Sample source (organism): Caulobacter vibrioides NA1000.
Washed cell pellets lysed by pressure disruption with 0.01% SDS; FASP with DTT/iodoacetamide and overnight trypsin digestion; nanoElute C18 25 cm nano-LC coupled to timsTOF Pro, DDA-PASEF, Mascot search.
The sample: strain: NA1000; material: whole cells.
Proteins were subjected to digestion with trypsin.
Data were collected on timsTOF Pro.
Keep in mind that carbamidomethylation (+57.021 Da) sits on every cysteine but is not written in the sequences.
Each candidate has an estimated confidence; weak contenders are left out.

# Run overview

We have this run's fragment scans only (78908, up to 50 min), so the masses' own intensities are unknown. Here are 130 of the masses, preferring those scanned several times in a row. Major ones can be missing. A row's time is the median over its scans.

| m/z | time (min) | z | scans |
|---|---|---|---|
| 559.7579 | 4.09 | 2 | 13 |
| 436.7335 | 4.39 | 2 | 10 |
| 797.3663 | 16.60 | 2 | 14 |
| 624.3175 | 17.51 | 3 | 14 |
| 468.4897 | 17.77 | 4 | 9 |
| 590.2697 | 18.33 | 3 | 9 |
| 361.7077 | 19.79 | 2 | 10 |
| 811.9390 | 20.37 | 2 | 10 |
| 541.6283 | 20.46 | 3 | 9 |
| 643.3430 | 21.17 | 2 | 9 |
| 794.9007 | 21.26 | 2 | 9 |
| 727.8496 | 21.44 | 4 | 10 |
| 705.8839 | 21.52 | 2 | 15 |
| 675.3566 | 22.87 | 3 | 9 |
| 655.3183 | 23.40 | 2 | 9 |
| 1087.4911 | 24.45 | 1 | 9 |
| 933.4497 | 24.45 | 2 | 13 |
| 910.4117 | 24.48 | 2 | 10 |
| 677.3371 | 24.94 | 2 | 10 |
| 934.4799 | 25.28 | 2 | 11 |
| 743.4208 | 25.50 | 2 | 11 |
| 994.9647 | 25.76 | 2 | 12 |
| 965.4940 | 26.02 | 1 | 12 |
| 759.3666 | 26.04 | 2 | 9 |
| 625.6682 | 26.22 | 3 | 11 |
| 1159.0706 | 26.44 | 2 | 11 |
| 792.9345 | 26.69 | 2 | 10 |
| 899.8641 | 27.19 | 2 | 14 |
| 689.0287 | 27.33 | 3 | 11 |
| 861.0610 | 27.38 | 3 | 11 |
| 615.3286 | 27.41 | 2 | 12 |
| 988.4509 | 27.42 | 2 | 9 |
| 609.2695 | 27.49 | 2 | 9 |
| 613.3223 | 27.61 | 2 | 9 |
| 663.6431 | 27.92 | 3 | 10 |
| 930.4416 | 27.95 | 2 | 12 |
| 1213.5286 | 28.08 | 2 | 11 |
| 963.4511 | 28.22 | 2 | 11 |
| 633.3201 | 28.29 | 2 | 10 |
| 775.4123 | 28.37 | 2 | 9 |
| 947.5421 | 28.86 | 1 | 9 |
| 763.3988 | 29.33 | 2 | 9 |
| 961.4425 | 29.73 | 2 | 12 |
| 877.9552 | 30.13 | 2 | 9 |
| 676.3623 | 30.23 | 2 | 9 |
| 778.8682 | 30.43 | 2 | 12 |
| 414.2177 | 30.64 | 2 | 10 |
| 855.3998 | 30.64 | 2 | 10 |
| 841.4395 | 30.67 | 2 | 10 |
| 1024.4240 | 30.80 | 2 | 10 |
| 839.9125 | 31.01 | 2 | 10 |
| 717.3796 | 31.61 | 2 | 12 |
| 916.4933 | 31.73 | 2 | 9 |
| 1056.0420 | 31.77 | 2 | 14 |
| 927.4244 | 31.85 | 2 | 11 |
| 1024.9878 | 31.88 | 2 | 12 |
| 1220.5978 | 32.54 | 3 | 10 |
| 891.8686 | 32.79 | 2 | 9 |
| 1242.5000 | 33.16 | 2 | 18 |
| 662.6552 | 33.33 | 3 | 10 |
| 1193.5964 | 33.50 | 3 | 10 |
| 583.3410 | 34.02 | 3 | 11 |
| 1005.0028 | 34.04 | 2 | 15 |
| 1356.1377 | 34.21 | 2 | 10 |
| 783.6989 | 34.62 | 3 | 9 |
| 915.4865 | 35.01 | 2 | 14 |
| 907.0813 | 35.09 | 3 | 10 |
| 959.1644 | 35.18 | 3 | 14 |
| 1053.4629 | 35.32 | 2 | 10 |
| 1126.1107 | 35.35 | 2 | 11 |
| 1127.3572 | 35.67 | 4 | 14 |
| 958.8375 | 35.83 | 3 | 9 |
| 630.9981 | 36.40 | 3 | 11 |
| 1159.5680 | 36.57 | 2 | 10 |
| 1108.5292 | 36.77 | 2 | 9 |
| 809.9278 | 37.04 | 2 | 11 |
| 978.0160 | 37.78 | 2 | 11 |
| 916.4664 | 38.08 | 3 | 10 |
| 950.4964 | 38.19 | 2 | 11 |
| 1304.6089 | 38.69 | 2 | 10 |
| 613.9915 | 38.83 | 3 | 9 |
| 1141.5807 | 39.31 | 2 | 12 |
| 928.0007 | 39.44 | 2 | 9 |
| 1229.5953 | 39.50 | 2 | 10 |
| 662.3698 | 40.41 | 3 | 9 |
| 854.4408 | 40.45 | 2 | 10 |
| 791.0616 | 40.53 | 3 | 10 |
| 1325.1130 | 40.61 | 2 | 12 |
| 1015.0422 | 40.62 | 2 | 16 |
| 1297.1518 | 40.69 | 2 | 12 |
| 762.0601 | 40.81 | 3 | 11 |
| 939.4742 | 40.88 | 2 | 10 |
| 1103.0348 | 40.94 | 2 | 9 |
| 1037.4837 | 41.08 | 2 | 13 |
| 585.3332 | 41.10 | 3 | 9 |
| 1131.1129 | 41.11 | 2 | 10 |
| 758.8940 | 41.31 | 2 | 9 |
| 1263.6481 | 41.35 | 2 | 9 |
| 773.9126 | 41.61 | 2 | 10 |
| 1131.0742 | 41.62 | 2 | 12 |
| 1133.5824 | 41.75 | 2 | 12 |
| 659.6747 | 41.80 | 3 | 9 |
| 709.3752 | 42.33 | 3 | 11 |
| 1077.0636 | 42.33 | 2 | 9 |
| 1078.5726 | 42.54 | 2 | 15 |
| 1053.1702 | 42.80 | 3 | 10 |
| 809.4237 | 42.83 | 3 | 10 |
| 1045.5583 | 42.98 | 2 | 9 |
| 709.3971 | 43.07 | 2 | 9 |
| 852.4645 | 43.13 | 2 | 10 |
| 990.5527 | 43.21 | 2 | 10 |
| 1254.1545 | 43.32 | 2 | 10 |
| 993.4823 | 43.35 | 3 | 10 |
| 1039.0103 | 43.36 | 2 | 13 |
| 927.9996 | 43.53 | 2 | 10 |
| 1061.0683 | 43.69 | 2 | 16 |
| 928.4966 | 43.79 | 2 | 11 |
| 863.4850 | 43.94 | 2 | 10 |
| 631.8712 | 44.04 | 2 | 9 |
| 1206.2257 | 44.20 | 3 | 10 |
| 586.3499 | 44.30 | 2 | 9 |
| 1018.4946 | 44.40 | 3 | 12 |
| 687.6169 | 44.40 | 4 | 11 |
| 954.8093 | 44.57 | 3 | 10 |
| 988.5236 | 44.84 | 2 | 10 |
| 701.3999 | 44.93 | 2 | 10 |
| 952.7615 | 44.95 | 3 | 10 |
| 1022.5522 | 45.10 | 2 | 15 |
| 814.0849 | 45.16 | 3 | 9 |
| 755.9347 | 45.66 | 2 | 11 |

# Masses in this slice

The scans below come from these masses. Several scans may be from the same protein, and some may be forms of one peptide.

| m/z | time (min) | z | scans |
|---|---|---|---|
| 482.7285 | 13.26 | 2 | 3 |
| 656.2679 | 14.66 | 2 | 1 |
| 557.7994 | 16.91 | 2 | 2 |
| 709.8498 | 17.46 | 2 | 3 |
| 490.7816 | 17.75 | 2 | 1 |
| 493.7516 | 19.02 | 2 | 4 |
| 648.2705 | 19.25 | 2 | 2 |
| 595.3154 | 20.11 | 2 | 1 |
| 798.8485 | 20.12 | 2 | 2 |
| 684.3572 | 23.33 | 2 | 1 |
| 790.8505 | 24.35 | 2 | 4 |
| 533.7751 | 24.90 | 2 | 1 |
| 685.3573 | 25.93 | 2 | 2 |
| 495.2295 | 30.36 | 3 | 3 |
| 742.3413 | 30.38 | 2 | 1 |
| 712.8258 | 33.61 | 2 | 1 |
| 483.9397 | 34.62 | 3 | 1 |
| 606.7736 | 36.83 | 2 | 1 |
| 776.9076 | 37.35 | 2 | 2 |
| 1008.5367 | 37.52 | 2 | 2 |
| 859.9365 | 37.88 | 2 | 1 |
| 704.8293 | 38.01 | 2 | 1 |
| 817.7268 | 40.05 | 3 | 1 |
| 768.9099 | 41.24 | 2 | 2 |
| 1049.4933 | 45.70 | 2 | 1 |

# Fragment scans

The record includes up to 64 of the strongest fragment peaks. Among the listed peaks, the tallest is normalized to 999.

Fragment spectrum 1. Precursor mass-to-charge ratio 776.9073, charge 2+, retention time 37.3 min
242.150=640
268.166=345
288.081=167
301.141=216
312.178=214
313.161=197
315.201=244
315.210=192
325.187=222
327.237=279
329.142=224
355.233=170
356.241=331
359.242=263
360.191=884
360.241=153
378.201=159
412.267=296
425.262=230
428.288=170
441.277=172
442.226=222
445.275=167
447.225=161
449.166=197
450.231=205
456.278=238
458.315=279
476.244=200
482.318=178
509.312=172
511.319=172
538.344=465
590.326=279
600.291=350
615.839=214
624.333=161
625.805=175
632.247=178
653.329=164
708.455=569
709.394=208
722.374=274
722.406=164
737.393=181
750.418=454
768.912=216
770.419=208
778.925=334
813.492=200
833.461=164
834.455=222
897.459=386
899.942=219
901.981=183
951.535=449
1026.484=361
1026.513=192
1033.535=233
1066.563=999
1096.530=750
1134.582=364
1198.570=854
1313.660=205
Top hit: AGIITAEM(+15.99)EYVAIR, probability 0.99
Protein: Phosphomethylpyrimidine synthase (thiC, B8GX84)
Peak annotations: 1198.570 [y10], 242.150 [b3], 750.418 [y6], 897.459 [y7], 1134.582 [y10-CH4SO], 1026.484 [y8], 327.237 [a4], 458.315 [y4], 359.242 [y3], 456.278 [b5], 1033.535 [y9-CH4SO], 449.166 [int TAEM(+15.99)], 441.277 [y4-NH3], 509.312 [b6-H2O], 355.233 [b4], 428.288 [a5]

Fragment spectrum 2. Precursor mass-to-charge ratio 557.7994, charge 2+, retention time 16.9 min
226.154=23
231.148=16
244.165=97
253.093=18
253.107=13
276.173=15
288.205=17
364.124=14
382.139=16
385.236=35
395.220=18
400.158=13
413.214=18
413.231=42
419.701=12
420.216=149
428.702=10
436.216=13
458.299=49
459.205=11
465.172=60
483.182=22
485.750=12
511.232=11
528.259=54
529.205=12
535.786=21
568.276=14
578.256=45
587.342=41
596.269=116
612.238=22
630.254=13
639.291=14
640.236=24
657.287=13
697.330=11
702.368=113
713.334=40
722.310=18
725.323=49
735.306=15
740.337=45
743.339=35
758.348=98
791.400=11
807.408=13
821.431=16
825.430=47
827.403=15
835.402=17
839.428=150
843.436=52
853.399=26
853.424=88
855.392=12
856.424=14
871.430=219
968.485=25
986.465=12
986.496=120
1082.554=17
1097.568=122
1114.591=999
Top hit: KFHDETLPK, probability 0.99
Protein: Phosphomethylpyrimidine synthase (thiC, B8GX84)
Peak annotations: 1114.591 [prec], 871.430 [b7], 839.428 [y7], 420.216 [y7++], 986.496 [y8], 702.368 [y6], 758.348 [b6], 244.165 [y2], 853.424 [b7-H2O], 528.259 [b4], 843.436 [a7], 458.299 [y4], 740.337 [b6-H2O], 413.231 [b3], 587.342 [y5], 385.236 [a3], 968.485 [b8], 226.154 [y2-H2O], 483.182 [int HDET], 395.220 [b3-H2O], 253.093 [int HD], 382.139 [int HDE], 276.173 [b2], 364.124 [int HDE-H2O], 639.291 [b5-H2O], 436.216 [b7++], 529.205 [int FHDE], 511.232 [b4-NH3]

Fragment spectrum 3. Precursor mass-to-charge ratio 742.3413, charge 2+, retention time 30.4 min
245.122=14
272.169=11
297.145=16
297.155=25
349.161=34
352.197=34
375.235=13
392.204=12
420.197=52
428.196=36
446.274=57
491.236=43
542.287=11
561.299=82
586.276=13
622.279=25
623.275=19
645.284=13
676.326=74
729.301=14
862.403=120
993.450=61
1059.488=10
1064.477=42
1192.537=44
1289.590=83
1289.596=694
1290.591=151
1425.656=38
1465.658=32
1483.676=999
Top hit: GHPGAAMWDDAISR, probability 0.99
Protein: Phosphomethylpyrimidine synthase (thiC, B8GX84)
Peak annotations: 1483.676 [prec], 1289.596 [y12], 1290.591 [y12 isotope], 862.403 [y7], 561.299 [y5], 676.326 [y6], 993.450 [y8], 446.274 [y4], 420.197 [b5], 1192.537 [y11], 491.236 [b6], 1064.477 [y9], 428.196 [int PGAAM], 349.161 [b4], 622.279 [b7], 297.155 [int PGAA], 245.122 [y2-NH3], 375.235 [y3], 392.204 [a5]

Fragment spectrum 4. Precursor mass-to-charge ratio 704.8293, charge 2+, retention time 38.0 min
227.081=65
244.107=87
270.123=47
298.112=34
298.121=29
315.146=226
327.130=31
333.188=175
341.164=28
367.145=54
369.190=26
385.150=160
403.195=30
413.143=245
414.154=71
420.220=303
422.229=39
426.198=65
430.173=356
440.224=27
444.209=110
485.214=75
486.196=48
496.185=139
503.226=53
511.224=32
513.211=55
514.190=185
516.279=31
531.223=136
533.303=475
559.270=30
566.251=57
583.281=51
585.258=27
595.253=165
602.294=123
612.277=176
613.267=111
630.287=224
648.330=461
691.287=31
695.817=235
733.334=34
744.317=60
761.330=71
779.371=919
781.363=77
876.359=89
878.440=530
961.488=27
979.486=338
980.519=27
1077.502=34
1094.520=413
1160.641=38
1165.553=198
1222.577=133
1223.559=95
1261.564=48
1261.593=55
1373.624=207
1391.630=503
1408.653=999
Top hit: WGADTVMDLSTGR, probability 0.99
Protein: Phosphomethylpyrimidine synthase (thiC, B8GX84)
Peak annotations: 1408.653 [prec], 779.371 [y7], 878.440 [y8], 533.303 [y5], 648.330 [y6], 1094.520 [y10], 430.173 [b4], 979.486 [y9], 420.220 [y4], 695.817 [prec-H2O++], 315.146 [b3], 630.287 [b6], 1165.553 [y11], 612.277 [b6-H2O], 333.188 [y3], 531.223 [b5], 1222.577 [y12], 602.294 [a6], 876.359 [b8], 244.107 [b2], 761.330 [b7], 513.211 [b5-H2O], 503.226 [a5], 583.281 [y11++], 733.334 [a7], 1077.502 [y10-NH3], 516.279 [y5-NH3], 403.195 [y4-NH3], 961.488 [y9-H2O]

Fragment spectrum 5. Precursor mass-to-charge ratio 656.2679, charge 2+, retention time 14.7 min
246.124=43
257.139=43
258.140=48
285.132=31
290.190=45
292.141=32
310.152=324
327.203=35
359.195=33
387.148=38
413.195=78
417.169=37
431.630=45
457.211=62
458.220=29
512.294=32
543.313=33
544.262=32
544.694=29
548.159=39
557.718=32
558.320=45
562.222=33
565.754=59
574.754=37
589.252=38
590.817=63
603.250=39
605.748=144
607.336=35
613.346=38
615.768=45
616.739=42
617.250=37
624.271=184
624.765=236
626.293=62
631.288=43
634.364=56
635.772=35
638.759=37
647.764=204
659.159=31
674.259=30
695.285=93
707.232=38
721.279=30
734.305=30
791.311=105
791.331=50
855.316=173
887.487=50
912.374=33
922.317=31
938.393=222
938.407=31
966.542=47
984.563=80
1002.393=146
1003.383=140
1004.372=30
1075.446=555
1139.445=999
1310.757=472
Top hit: TAHFCSM(+15.99)CGPK, probability 0.99
Protein: Phosphomethylpyrimidine synthase (thiC, B8GX84)
Peak annotations: 1139.445 [y9], 1075.446 [y9-CH4SO], 310.152 [b3], 938.393 [y8-CH4SO], 624.271 [prec-CH4SO++], 855.316 [y7], 1002.393 [y8], 605.748 [y10++], 695.285 [y6], 631.288 [y6-CH4SO], 589.252 [a5], 617.250 [b5], 292.141 [b3-H2O], 1004.372 [b9-CH4SO]

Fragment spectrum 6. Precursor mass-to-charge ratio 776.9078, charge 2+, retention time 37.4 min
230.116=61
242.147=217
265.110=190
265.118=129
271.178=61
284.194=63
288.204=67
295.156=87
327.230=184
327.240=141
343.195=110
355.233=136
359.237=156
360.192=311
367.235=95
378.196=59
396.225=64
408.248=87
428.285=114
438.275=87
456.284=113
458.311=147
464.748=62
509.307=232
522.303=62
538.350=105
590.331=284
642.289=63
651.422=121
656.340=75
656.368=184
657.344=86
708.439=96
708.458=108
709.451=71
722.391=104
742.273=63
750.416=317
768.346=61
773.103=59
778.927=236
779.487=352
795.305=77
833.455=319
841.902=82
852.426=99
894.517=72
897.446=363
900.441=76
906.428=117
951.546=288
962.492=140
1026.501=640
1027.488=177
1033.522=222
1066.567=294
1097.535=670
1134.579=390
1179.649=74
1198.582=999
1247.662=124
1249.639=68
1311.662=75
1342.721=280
Same precursor as scan 1 and at about the same time. The peaks in common include that scan's b4, b5, y3, y4, y6, y7, y8 and y10.
Top hit: AGIITAEM(+15.99)EYVAIR, probability 0.99
Protein: Phosphomethylpyrimidine synthase (thiC, B8GX84)
Peak annotations: 1198.582 [y10], 1097.535 [y9], 1026.501 [y8], 1134.579 [y10-CH4SO], 897.446 [y7], 833.455 [y7-CH4SO], 750.416 [y6], 509.307 [b6-H2O], 242.147 [b3], 656.368 [b7], 359.237 [y3], 458.311 [y4], 327.240 [a4], 962.492 [y8-CH4SO], 355.233 [b4], 1247.662 [y11-CH4SO], 428.285 [a5], 456.284 [b5], 438.275 [b5-H2O], 656.340 [y11++], 1311.662 [y11], 288.204 [y2], 271.178 [y2-NH3]

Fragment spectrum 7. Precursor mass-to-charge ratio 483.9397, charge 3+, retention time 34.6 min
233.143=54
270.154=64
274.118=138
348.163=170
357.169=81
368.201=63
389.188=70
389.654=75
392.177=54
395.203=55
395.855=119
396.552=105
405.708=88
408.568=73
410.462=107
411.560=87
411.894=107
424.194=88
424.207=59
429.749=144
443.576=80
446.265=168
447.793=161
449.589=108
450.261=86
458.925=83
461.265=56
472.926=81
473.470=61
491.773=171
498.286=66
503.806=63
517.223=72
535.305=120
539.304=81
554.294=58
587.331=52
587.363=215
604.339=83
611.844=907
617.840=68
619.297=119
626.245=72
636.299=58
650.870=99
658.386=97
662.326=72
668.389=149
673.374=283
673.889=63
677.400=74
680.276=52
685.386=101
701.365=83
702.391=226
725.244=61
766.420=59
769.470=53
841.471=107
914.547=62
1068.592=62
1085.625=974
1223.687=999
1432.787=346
Top hit: NIHNIRDWIIR, probability 0.99
Protein: Phosphomethylpyrimidine synthase (thiC, B8GX84)
Peak annotations: 1085.625 [y8], 611.844 [y9++], 702.391 [y5], 587.363 [y4], 348.163 [b3-NH3], 668.389 [y10++], 429.749 [y6++], 841.471 [y6-NH3], 1068.592 [y8-NH3]

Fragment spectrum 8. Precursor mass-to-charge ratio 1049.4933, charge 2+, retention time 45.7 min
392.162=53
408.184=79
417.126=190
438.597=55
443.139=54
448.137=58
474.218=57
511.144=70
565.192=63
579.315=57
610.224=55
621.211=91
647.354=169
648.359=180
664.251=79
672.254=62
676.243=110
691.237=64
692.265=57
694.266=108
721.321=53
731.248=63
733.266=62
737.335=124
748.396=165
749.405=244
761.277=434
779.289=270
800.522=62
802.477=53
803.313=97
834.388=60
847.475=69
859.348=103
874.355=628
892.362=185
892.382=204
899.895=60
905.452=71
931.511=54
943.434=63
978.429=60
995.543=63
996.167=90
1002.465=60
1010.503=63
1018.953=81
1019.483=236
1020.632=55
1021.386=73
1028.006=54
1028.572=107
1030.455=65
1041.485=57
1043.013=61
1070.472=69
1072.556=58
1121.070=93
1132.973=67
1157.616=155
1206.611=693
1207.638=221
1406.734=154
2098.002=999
Top hit: DGEDFGASIPDFVTPEFVR, probability 0.90
Protein: Phosphomethylpyrimidine synthase (thiC, B8GX84)
Peak annotations: 1206.611 [y10], 874.355 [b9-H2O], 761.277 [b8-H2O], 779.289 [b8], 417.126 [b4], 892.362 [b9], 647.354 [y5], 748.396 [y6], 1406.734 [y12], 621.211 [b6], 847.475 [y7], 692.265 [b7]

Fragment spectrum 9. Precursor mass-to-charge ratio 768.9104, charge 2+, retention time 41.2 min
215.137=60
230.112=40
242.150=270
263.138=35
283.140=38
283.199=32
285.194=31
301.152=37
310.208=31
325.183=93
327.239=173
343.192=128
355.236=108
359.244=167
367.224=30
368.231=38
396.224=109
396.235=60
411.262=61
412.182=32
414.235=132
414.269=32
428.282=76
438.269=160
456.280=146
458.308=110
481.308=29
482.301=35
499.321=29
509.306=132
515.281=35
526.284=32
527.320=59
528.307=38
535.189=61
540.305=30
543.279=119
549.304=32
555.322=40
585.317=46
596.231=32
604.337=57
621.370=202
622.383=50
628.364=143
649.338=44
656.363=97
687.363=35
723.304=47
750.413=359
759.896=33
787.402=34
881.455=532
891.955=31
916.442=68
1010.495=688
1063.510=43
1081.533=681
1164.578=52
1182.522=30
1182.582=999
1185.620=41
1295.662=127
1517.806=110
Relative to scan 1, the neutral mass is about 15.99 Da lighter. The peaks in common include that scan's b3, b4, b5, y3, y4 and y6. Shifted by that mass: scan 1's y7 to 881.455, y8 to 1010.495, y10 to 1182.582.
Top hit: AGIITAEMEYVAIR, probability 0.99
Protein: Phosphomethylpyrimidine synthase (thiC, B8GX84)
Peak annotations: 1182.582 [y10], 1010.495 [y8], 1081.533 [y9], 881.455 [y7], 750.413 [y6], 242.150 [b3], 621.370 [y5], 327.239 [a4], 359.244 [y3], 438.269 [b5-H2O], 456.280 [b5], 628.364 [a7], 509.306 [b6-H2O], 1295.662 [y11], 458.308 [y4], 355.236 [b4], 656.363 [b7], 916.442 [b9], 215.137 [int IT], 527.320 [b6], 604.337 [y5-NH3], 1164.578 [y10-H2O], 1063.510 [y9-H2O], 263.138 [int YV], 787.402 [b8], 759.896 [prec-H2O++], 499.321 [a6]

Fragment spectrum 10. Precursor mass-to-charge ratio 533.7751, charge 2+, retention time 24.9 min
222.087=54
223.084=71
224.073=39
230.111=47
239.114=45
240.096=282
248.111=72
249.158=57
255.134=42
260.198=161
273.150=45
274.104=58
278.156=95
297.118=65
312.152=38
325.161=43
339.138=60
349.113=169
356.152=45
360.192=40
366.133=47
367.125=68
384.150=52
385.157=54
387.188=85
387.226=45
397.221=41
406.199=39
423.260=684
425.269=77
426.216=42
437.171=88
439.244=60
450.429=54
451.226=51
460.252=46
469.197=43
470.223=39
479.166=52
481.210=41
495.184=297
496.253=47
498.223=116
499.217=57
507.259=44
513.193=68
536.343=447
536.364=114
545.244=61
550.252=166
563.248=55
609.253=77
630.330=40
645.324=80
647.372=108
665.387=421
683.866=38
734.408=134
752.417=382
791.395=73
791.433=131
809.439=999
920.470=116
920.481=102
Top hit: EQGSEIYLK, probability 0.99
Protein: Phosphomethylpyrimidine synthase (thiC, B8GX84)
Peak annotations: 809.439 [y7], 423.260 [y3], 536.343 [y4], 665.387 [y5], 752.417 [y6], 240.096 [b2-H2O], 260.198 [y2], 734.408 [y6-H2O], 791.433 [y7-H2O], 920.470 [y8-NH3], 647.372 [y5-H2O], 387.188 [int GSEI], 513.193 [b5-H2O], 297.118 [b3-H2O], 274.104 [int GSE], 384.150 [b4-H2O], 230.111 [a2], 460.252 [y8-H2O++], 406.199 [int EIY]

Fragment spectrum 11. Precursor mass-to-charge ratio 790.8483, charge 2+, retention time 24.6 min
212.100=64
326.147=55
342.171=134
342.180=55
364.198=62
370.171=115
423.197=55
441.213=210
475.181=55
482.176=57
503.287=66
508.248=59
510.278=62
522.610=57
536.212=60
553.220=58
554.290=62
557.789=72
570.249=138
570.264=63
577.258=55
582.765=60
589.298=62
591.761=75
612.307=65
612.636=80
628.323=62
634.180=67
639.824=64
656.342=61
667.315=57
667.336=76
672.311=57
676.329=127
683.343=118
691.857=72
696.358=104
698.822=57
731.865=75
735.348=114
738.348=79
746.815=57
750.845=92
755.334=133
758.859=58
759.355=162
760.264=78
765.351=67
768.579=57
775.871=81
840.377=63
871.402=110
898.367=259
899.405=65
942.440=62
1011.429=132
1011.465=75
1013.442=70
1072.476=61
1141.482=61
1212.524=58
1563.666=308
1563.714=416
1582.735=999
Top hit: APNSAELGMAEM(+15.99)SEK, probability 0.90; APNSAELGM(+15.99)AEMSEK, probability 0.10
Protein: Phosphomethylpyrimidine synthase (thiC, B8GX84)
Peak annotations (top candidate): 898.367 [y8], 441.213 [b5], 570.249 [b6], 755.334 [y14++], 683.343 [b7], 370.171 [b4], 871.402 [b9], 1011.465 [y9], 942.440 [b10], 553.220 [b6-NH3], 758.859 [prec-CH4SO++], 746.815 [y14-NH3++], 342.180 [a4], 423.197 [b5-H2O]

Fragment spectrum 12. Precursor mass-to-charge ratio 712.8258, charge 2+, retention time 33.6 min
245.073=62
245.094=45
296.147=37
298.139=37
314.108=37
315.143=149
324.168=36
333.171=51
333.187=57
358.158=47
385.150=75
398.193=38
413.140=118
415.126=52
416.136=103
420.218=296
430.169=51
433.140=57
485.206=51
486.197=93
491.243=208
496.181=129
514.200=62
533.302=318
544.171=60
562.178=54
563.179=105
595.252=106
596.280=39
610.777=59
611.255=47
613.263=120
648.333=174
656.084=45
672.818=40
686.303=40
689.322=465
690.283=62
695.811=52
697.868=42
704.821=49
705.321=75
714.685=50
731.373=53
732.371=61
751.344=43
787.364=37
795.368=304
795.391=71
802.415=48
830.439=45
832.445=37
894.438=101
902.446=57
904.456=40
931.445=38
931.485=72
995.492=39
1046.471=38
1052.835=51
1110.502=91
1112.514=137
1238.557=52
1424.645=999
Relative to scan 4, the neutral mass is about 15.99 Da heavier. The peaks in common include that scan's b3, b4, y3, y4, y5 and y6. Moved by the same mass: that scan's y7 to 795.368, y8 to 894.438, y9 to 995.492, y10 to 1110.502, y12 to 1238.557.
Top hit: WGADTVM(+15.99)DLSTGR, probability 0.99
Protein: Phosphomethylpyrimidine synthase (thiC, B8GX84)
Peak annotations: 1424.645 [prec], 533.302 [y5], 795.368 [y7], 420.218 [y4], 648.333 [y6], 315.143 [b3], 894.438 [y8], 1110.502 [y10], 931.485 [y9-CH4SO], 610.777 [y12-H2O++], 333.187 [y3], 1238.557 [y12], 430.169 [b4], 830.439 [y8-CH4SO], 995.492 [y9], 398.193 [y7++]

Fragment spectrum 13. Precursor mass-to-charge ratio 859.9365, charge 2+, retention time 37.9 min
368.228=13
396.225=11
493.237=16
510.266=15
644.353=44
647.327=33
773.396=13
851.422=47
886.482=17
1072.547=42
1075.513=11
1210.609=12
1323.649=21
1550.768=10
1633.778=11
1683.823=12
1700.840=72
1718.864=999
Top hit: PANINHGELEPMAIGR, probability 0.90
Protein: Phosphomethylpyrimidine synthase (thiC, B8GX84)
Peak annotations: 1718.864 [prec], 851.422 [prec-NH3++], 644.353 [y6], 1072.547 [y10], 647.327 [b6], 1323.649 [y12], 886.482 [y8], 493.237 [b5-NH3], 510.266 [b5], 773.396 [y7], 368.228 [a4], 396.225 [b4], 1075.513 [b10], 1550.768 [y14]

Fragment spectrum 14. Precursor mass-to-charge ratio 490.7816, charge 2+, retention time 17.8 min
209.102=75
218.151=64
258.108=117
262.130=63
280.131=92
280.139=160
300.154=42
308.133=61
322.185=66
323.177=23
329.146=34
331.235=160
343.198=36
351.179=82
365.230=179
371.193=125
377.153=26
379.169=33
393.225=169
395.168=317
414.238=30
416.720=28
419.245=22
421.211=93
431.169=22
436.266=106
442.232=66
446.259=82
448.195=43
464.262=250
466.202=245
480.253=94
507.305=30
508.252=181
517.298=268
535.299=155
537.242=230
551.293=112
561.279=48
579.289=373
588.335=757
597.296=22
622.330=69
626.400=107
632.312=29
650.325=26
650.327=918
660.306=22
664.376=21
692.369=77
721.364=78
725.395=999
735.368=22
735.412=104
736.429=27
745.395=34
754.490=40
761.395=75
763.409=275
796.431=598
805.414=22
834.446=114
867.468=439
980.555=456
Top hit: LAAHAADLAK, probability 0.99
Protein: Phosphomethylpyrimidine synthase (thiC, B8GX84)
Peak annotations: 725.395 [y7], 588.335 [y6], 796.431 [y8], 980.555 [prec], 867.468 [y9], 395.168 [int HAAD], 763.409 [b8], 517.298 [y5], 464.262 [b5], 365.230 [a4], 393.225 [b4], 280.139 [int AAH], 331.235 [y3], 535.299 [b6], 371.193 [int AADL], 258.108 [int AAD], 834.446 [b9], 436.266 [a5], 735.412 [a8], 351.179 [int AAHA], 446.259 [y4], 209.102 [int AH], 622.330 [a7], 218.151 [y2], 300.154 [int ADL], 745.395 [b8-H2O], 507.305 [a6], 632.312 [b7-H2O], 650.325 [b7]

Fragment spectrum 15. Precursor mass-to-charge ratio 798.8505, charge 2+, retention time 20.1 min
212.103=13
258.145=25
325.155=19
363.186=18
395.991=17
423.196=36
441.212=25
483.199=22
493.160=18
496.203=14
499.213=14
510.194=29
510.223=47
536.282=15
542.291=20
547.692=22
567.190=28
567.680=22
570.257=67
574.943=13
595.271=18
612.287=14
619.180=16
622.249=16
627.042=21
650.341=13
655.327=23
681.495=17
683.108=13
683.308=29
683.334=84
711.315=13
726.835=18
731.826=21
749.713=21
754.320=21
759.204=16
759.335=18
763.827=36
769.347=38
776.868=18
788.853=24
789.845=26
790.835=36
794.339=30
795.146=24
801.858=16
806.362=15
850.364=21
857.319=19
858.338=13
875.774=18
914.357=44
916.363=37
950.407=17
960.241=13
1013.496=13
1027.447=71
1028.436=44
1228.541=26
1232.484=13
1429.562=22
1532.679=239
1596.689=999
Against scan 11, this peptide measures about 16.00 Da heavier. Recurring here: that scan's b5, b6 and b7. Shifted by that mass: that scan's y8 to 914.357, y9 to 1027.447.
Top hit: APNSAELGM(+15.99)AEM(+15.99)SEK, probability 0.90
Protein: Phosphomethylpyrimidine synthase (thiC, B8GX84)
Peak annotations: 1596.689 [prec], 683.334 [b7], 1027.447 [y9], 570.257 [b6], 510.223 [y4], 914.357 [y8], 423.196 [b5-H2O], 789.845 [prec-H2O++], 441.212 [b5], 258.145 [y2-H2O], 850.364 [y8-CH4SO], 754.320 [y14-H2O++], 363.186 [y3], 622.249 [y5-NH3]

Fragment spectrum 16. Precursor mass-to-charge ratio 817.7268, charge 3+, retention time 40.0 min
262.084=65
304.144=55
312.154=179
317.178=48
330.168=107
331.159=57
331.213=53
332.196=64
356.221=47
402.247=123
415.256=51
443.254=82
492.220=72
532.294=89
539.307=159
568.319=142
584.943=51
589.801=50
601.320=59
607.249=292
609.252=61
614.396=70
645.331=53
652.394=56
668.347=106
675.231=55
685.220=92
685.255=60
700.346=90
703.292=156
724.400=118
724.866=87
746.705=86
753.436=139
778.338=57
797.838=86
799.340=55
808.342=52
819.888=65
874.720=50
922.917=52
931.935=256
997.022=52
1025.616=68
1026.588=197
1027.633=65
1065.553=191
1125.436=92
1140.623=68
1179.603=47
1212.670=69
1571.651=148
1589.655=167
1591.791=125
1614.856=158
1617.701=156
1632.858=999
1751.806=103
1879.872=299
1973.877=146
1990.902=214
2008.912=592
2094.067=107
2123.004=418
Top hit: DTLIEQCEQGVDYFTIHAGVR, probability 0.99
Protein: Phosphomethylpyrimidine synthase (thiC, B8GX84)
Peak annotations: 2008.912 [y17], 1879.872 [y16], 931.935 [y16-NH3++], 1990.902 [y17-H2O], 312.154 [b3-H2O], 539.307 [y5], 753.436 [y7], 1591.791 [y14], 402.247 [y4], 330.168 [b3], 1751.806 [y15], 700.346 [b6], 532.294 [y9++], 443.254 [b4], 652.394 [y6], 331.213 [y3], 415.256 [a4], 589.801 [y10++], 356.221 [int LIE]

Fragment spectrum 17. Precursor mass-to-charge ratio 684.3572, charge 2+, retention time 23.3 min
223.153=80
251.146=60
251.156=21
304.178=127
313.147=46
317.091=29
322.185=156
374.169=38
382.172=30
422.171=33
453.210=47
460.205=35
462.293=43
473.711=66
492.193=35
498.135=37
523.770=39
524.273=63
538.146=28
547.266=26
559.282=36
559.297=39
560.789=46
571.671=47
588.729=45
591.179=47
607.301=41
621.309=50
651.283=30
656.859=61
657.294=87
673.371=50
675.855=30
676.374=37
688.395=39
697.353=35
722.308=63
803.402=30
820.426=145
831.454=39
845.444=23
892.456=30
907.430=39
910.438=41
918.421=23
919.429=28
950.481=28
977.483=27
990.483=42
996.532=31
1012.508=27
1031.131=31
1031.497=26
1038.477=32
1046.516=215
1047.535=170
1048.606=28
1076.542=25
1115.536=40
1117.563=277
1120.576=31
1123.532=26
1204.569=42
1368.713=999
Top hit: HLAPEFPDTGRK, probability 0.90
Protein: Phosphomethylpyrimidine synthase (thiC, B8GX84)
Peak annotations: 1117.563 [y10], 1046.516 [y9], 322.185 [b3], 820.426 [y7], 304.178 [b3-H2O], 223.153 [a2], 251.146 [b2], 673.371 [y6], 990.483 [b9-H2O], 1204.569 [b11-NH3], 607.301 [y11-NH3++], 907.430 [b8], 523.770 [y9++], 374.169 [int PEF], 559.282 [y10++], 675.855 [prec-NH3++], 803.402 [y7-NH3]

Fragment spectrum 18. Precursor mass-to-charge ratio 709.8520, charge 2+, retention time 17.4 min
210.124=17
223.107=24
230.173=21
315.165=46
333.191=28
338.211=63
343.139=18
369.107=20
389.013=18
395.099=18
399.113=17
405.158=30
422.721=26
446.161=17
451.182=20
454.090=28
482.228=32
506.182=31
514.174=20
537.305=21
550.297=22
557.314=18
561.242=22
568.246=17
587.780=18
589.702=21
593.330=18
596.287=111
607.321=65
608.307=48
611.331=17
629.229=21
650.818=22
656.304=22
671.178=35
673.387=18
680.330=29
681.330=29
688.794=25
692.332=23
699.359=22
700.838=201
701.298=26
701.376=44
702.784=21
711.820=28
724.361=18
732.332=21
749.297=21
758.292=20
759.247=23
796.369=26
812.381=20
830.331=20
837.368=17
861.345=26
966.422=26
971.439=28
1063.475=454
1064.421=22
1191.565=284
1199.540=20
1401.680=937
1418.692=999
Top hit: QVKPEDN(+0.98)GFAQGK, probability 0.95
Protein: Phosphomethylpyrimidine synthase (thiC, B8GX84)
Peak annotations: 1418.692 [prec], 1063.475 [y10], 1191.565 [y11], 700.838 [prec-H2O++], 596.287 [y11++], 607.321 [y6], 315.165 [y3-NH3], 680.330 [b6-NH3], 966.422 [y9], 550.297 [y5], 812.381 [b7], 587.780 [y11-NH3++], 210.124 [b2-H2O], 837.368 [y8]

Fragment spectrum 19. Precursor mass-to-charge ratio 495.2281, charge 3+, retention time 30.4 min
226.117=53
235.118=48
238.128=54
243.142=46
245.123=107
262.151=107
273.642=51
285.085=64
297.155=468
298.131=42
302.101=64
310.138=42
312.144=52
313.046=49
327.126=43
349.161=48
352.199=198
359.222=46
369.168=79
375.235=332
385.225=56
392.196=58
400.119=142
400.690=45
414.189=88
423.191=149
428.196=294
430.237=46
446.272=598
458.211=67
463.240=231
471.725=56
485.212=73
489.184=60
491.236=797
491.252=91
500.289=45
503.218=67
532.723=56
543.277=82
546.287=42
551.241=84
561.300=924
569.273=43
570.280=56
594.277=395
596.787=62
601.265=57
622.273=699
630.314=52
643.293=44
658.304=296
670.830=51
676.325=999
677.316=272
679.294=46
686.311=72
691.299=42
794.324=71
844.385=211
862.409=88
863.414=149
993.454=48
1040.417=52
Same neutral mass as scan 3, in a different charge state and at about the same time. Shared peaks include that scan's b6, b7, y3, y4, y5, y6, y7 and y8.
Top hit: GHPGAAMWDDAISR, probability 0.99
Protein: Phosphomethylpyrimidine synthase (thiC, B8GX84)
Peak annotations: 676.325 [y6], 561.300 [y5], 491.236 [b6], 622.273 [b7], 446.272 [y4], 297.155 [int PGAA], 594.277 [a7], 375.235 [y3], 428.196 [int PGAAM], 463.240 [a6], 423.191 [y7-NH3++], 262.151 [y2], 245.123 [y2-NH3], 862.409 [y7], 302.101 [int DDA], 226.117 [int PGA], 349.161 [b4], 993.454 [y8], 235.118 [int HP]

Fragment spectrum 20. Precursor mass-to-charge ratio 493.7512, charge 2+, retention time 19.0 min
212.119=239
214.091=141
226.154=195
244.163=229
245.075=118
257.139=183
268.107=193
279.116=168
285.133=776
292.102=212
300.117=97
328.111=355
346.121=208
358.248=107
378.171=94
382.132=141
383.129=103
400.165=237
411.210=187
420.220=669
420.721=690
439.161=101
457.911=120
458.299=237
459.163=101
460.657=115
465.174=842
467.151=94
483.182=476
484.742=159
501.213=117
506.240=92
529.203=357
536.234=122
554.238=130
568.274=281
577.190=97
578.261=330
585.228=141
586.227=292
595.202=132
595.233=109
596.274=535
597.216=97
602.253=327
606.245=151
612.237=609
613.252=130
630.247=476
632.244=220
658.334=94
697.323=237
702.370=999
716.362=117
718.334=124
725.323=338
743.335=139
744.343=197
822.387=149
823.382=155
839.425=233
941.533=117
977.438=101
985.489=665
Relative to scan 2, this peptide measures about 128.10 Da lighter. Recurring here: scan 2's y2, y4, y6, y7 and y7++. Shifted by that mass: that scan's b3 to 285.133 (b2 here), b4 to 400.165 (b3 here), b6 to 630.247 (b5 here), b7 to 743.335 (b6 here).
Top hit: FHDETLPK, probability 0.99
Protein: Phosphomethylpyrimidine synthase (thiC, B8GX84)
Peak annotations: 702.370 [y6], 285.133 [b2], 420.721 [y7++ isotope], 420.220 [y7++], 612.237 [b5-H2O], 483.182 [int HDET], 630.247 [b5], 529.203 [b4], 725.323 [b6-H2O], 602.253 [a5], 400.165 [b3], 458.299 [y4], 839.425 [y7], 244.163 [y2], 226.154 [y2-H2O], 411.210 [y7-H2O++], 257.139 [a2], 484.742 [prec-H2O++], 822.387 [b7-H2O], 743.335 [b6], 501.213 [a4]

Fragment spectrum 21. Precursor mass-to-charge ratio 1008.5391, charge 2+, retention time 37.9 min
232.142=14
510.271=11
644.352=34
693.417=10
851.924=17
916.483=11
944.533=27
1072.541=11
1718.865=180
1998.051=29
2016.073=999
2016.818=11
Relative to scan 13, this peptide measures about 297.21 Da heavier. The peaks in common include scan 13's y6 and y10. Shifted by that mass: that scan's b4 to 693.417 (b7 here), b6 to 944.533 (b9 here).
Top hit: AIIPANINHGELEPMAIGR, probability 0.90
Protein: Phosphomethylpyrimidine synthase (thiC, B8GX84)
Peak annotations: 2016.073 [prec], 1718.865 [y16], 644.352 [y6], 944.533 [b9], 232.142 [y2], 916.483 [y17++], 1072.541 [y10], 510.271 [int PANIN], 693.417 [b7]

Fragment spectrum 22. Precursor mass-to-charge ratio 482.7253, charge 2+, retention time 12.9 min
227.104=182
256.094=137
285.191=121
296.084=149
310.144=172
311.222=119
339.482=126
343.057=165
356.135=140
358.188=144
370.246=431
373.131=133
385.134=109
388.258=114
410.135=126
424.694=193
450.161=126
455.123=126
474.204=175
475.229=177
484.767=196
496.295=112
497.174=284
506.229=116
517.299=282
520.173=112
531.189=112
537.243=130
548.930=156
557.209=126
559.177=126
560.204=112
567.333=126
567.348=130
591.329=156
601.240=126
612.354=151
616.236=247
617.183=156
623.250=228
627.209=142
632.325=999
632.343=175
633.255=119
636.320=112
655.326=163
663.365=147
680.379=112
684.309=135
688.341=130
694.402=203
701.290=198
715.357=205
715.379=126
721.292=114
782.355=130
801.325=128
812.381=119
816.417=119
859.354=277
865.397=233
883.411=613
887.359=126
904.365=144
Top hit: ANM(+15.99)DEQLK, probability 0.90
Protein: Phosphomethylpyrimidine synthase (thiC, B8GX84)
Peak annotations: 632.325 [y5], 370.246 [y3-H2O], 517.299 [y4], 474.204 [prec-NH3++], 559.177 [b5-H2O], 388.258 [y3]

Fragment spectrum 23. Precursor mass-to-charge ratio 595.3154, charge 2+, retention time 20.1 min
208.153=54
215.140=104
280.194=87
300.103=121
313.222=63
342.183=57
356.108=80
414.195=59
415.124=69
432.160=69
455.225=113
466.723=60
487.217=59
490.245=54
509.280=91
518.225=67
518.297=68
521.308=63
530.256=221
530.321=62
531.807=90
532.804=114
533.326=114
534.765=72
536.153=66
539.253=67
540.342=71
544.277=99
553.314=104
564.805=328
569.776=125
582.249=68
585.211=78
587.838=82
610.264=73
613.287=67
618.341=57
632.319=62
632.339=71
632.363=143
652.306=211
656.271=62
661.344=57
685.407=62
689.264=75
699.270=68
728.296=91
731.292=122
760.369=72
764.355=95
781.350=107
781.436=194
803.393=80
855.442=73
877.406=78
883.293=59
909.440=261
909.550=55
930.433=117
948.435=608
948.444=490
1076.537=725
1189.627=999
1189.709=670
Top hit: IKANMDEQLK, probability 0.99
Protein: Phosphomethylpyrimidine synthase (thiC, B8GX84)
Peak annotations: 1189.627 [prec], 1076.537 [y9], 948.444 [y8], 530.256 [y9-NH3++], 930.433 [b8], 877.406 [y7], 313.222 [b3], 632.319 [y5]

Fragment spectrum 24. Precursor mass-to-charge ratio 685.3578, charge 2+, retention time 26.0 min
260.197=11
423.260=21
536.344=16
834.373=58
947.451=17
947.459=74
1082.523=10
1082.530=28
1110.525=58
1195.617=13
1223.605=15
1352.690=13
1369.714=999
Against scan 10, this peptide measures about 303.17 Da heavier. Recurring here: scan 10's y2, y3 and y4.
Top hit: FREQGSEIYLK, probability 0.90
Protein: Phosphomethylpyrimidine synthase (thiC, B8GX84)
Peak annotations: 1369.714 [prec], 947.459 [b8], 834.373 [b7], 1110.525 [b9], 1082.530 [a9], 423.260 [y3], 536.344 [y4], 1223.605 [b10], 1195.617 [a10], 260.197 [y2]

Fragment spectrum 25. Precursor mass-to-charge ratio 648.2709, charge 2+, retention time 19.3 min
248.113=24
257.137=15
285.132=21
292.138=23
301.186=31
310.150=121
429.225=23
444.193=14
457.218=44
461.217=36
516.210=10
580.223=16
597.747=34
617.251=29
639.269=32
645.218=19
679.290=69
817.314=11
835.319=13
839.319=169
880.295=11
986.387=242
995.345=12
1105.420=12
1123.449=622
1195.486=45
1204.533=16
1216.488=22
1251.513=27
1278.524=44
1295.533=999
Relative to scan 5, this peptide measures about 15.99 Da lighter. Shared peaks include that scan's b3 and b5. Moved by the same mass, divided by the ion's charge: scan 5's y6 to 679.290, y7 to 839.319, y8 to 986.387, y9 to 1123.449, y10++ to 597.747.
Top hit: TAHFCSMCGPK, probability 0.99
Protein: Phosphomethylpyrimidine synthase (thiC, B8GX84)
Peak annotations: 1295.533 [prec], 1123.449 [y9], 986.387 [y8], 839.319 [y7], 310.150 [b3], 679.290 [y6], 457.218 [b4], 461.217 [y4], 597.747 [y10++], 639.269 [prec-H2O++], 301.186 [y3], 617.251 [b5], 429.225 [a4], 292.138 [b3-H2O], 285.132 [int HF], 257.137 [int HF-CO], 444.193 [y4-NH3], 835.319 [b7], 995.345 [b8], 817.314 [b7-H2O]

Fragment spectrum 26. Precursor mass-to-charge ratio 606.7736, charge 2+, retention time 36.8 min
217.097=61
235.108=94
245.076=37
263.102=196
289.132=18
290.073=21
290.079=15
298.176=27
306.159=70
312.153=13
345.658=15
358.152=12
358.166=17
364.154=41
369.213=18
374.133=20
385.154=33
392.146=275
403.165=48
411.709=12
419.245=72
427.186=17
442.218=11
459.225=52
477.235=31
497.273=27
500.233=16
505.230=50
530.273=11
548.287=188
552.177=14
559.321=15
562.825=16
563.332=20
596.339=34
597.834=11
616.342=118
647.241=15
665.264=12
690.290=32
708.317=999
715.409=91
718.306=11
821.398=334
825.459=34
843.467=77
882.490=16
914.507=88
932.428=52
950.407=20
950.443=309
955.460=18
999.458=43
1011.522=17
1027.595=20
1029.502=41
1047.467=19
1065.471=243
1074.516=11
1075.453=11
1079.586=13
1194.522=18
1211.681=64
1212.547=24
Top hit: FDEICEIMR, probability 0.99
Protein: Phosphomethylpyrimidine synthase (thiC, B8GX84)
Peak annotations: 708.317 [y5], 821.398 [y6], 950.443 [y7], 392.146 [b3], 1065.471 [y8], 263.102 [b2], 548.287 [y4], 235.108 [a2], 419.245 [y3], 306.159 [y2], 932.428 [y7-H2O], 505.230 [b4], 403.165 [int EIC], 364.154 [a3], 245.076 [int DE], 385.154 [int EIC-H2O], 477.235 [a4], 1212.547 [prec], 374.133 [b3-H2O], 1047.467 [y8-H2O], 289.132 [y2-NH3], 290.079 [int CE], 647.241 [b5-H2O], 345.658 [y5-H2O++], 665.264 [b5], 530.273 [y4-H2O]

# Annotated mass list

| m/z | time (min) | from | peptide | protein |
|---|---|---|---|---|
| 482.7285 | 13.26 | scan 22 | ANM(+15.99)DEQLK | thiC |
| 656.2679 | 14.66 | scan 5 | TAHFCSM(+15.99)CGPK | thiC |
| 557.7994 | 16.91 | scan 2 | KFHDETLPK | thiC |
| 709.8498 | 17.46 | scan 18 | QVKPEDN(+0.98)GFAQGK | thiC |
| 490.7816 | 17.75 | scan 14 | LAAHAADLAK | thiC |
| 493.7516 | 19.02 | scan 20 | FHDETLPK | thiC |
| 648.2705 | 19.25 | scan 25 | TAHFCSMCGPK | thiC |
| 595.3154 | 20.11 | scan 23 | IKANMDEQLK | thiC |
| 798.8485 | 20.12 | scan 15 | APNSAELGM(+15.99)AEM(+15.99)SEK | thiC |
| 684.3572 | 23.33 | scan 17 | HLAPEFPDTGRK | thiC |
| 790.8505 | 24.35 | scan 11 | APNSAELGMAEM(+15.99)SEK (site uncertain) | thiC |
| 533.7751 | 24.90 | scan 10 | EQGSEIYLK | thiC |
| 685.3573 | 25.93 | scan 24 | FREQGSEIYLK | thiC |
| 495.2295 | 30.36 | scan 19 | GHPGAAMWDDAISR | thiC |
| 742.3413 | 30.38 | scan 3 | GHPGAAMWDDAISR | thiC |
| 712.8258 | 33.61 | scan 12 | WGADTVM(+15.99)DLSTGR | thiC |
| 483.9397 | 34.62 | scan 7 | NIHNIRDWIIR | thiC |
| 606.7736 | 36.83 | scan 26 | FDEICEIMR | thiC |
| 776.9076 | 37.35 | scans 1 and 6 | AGIITAEM(+15.99)EYVAIR | thiC |
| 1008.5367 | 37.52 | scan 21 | AIIPANINHGELEPMAIGR | thiC |
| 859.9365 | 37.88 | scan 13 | PANINHGELEPMAIGR | thiC |
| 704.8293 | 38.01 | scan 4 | WGADTVMDLSTGR | thiC |
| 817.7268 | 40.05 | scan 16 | DTLIEQCEQGVDYFTIHAGVR | thiC |
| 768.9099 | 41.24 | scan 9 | AGIITAEMEYVAIR | thiC |
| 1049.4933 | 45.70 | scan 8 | DGEDFGASIPDFVTPEFVR | thiC |

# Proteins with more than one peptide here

- Scans 1, 2, 3, 4, 5, 6, 7, 8, 9, 10, 11, 12, 13, 14, 15, 16, 17, 18, 19, 20, 21, 22, 23, 24, 25 and 26: 20 peptides of Phosphomethylpyrimidine synthase (thiC, B8GX84). These scans cover residues 97-121, 139-152, 166-184, 192-210, 242-265, 297-317, 356-364, 423-432, 499-522, 544-552, 557-567 and 585-610 of its 612 residues.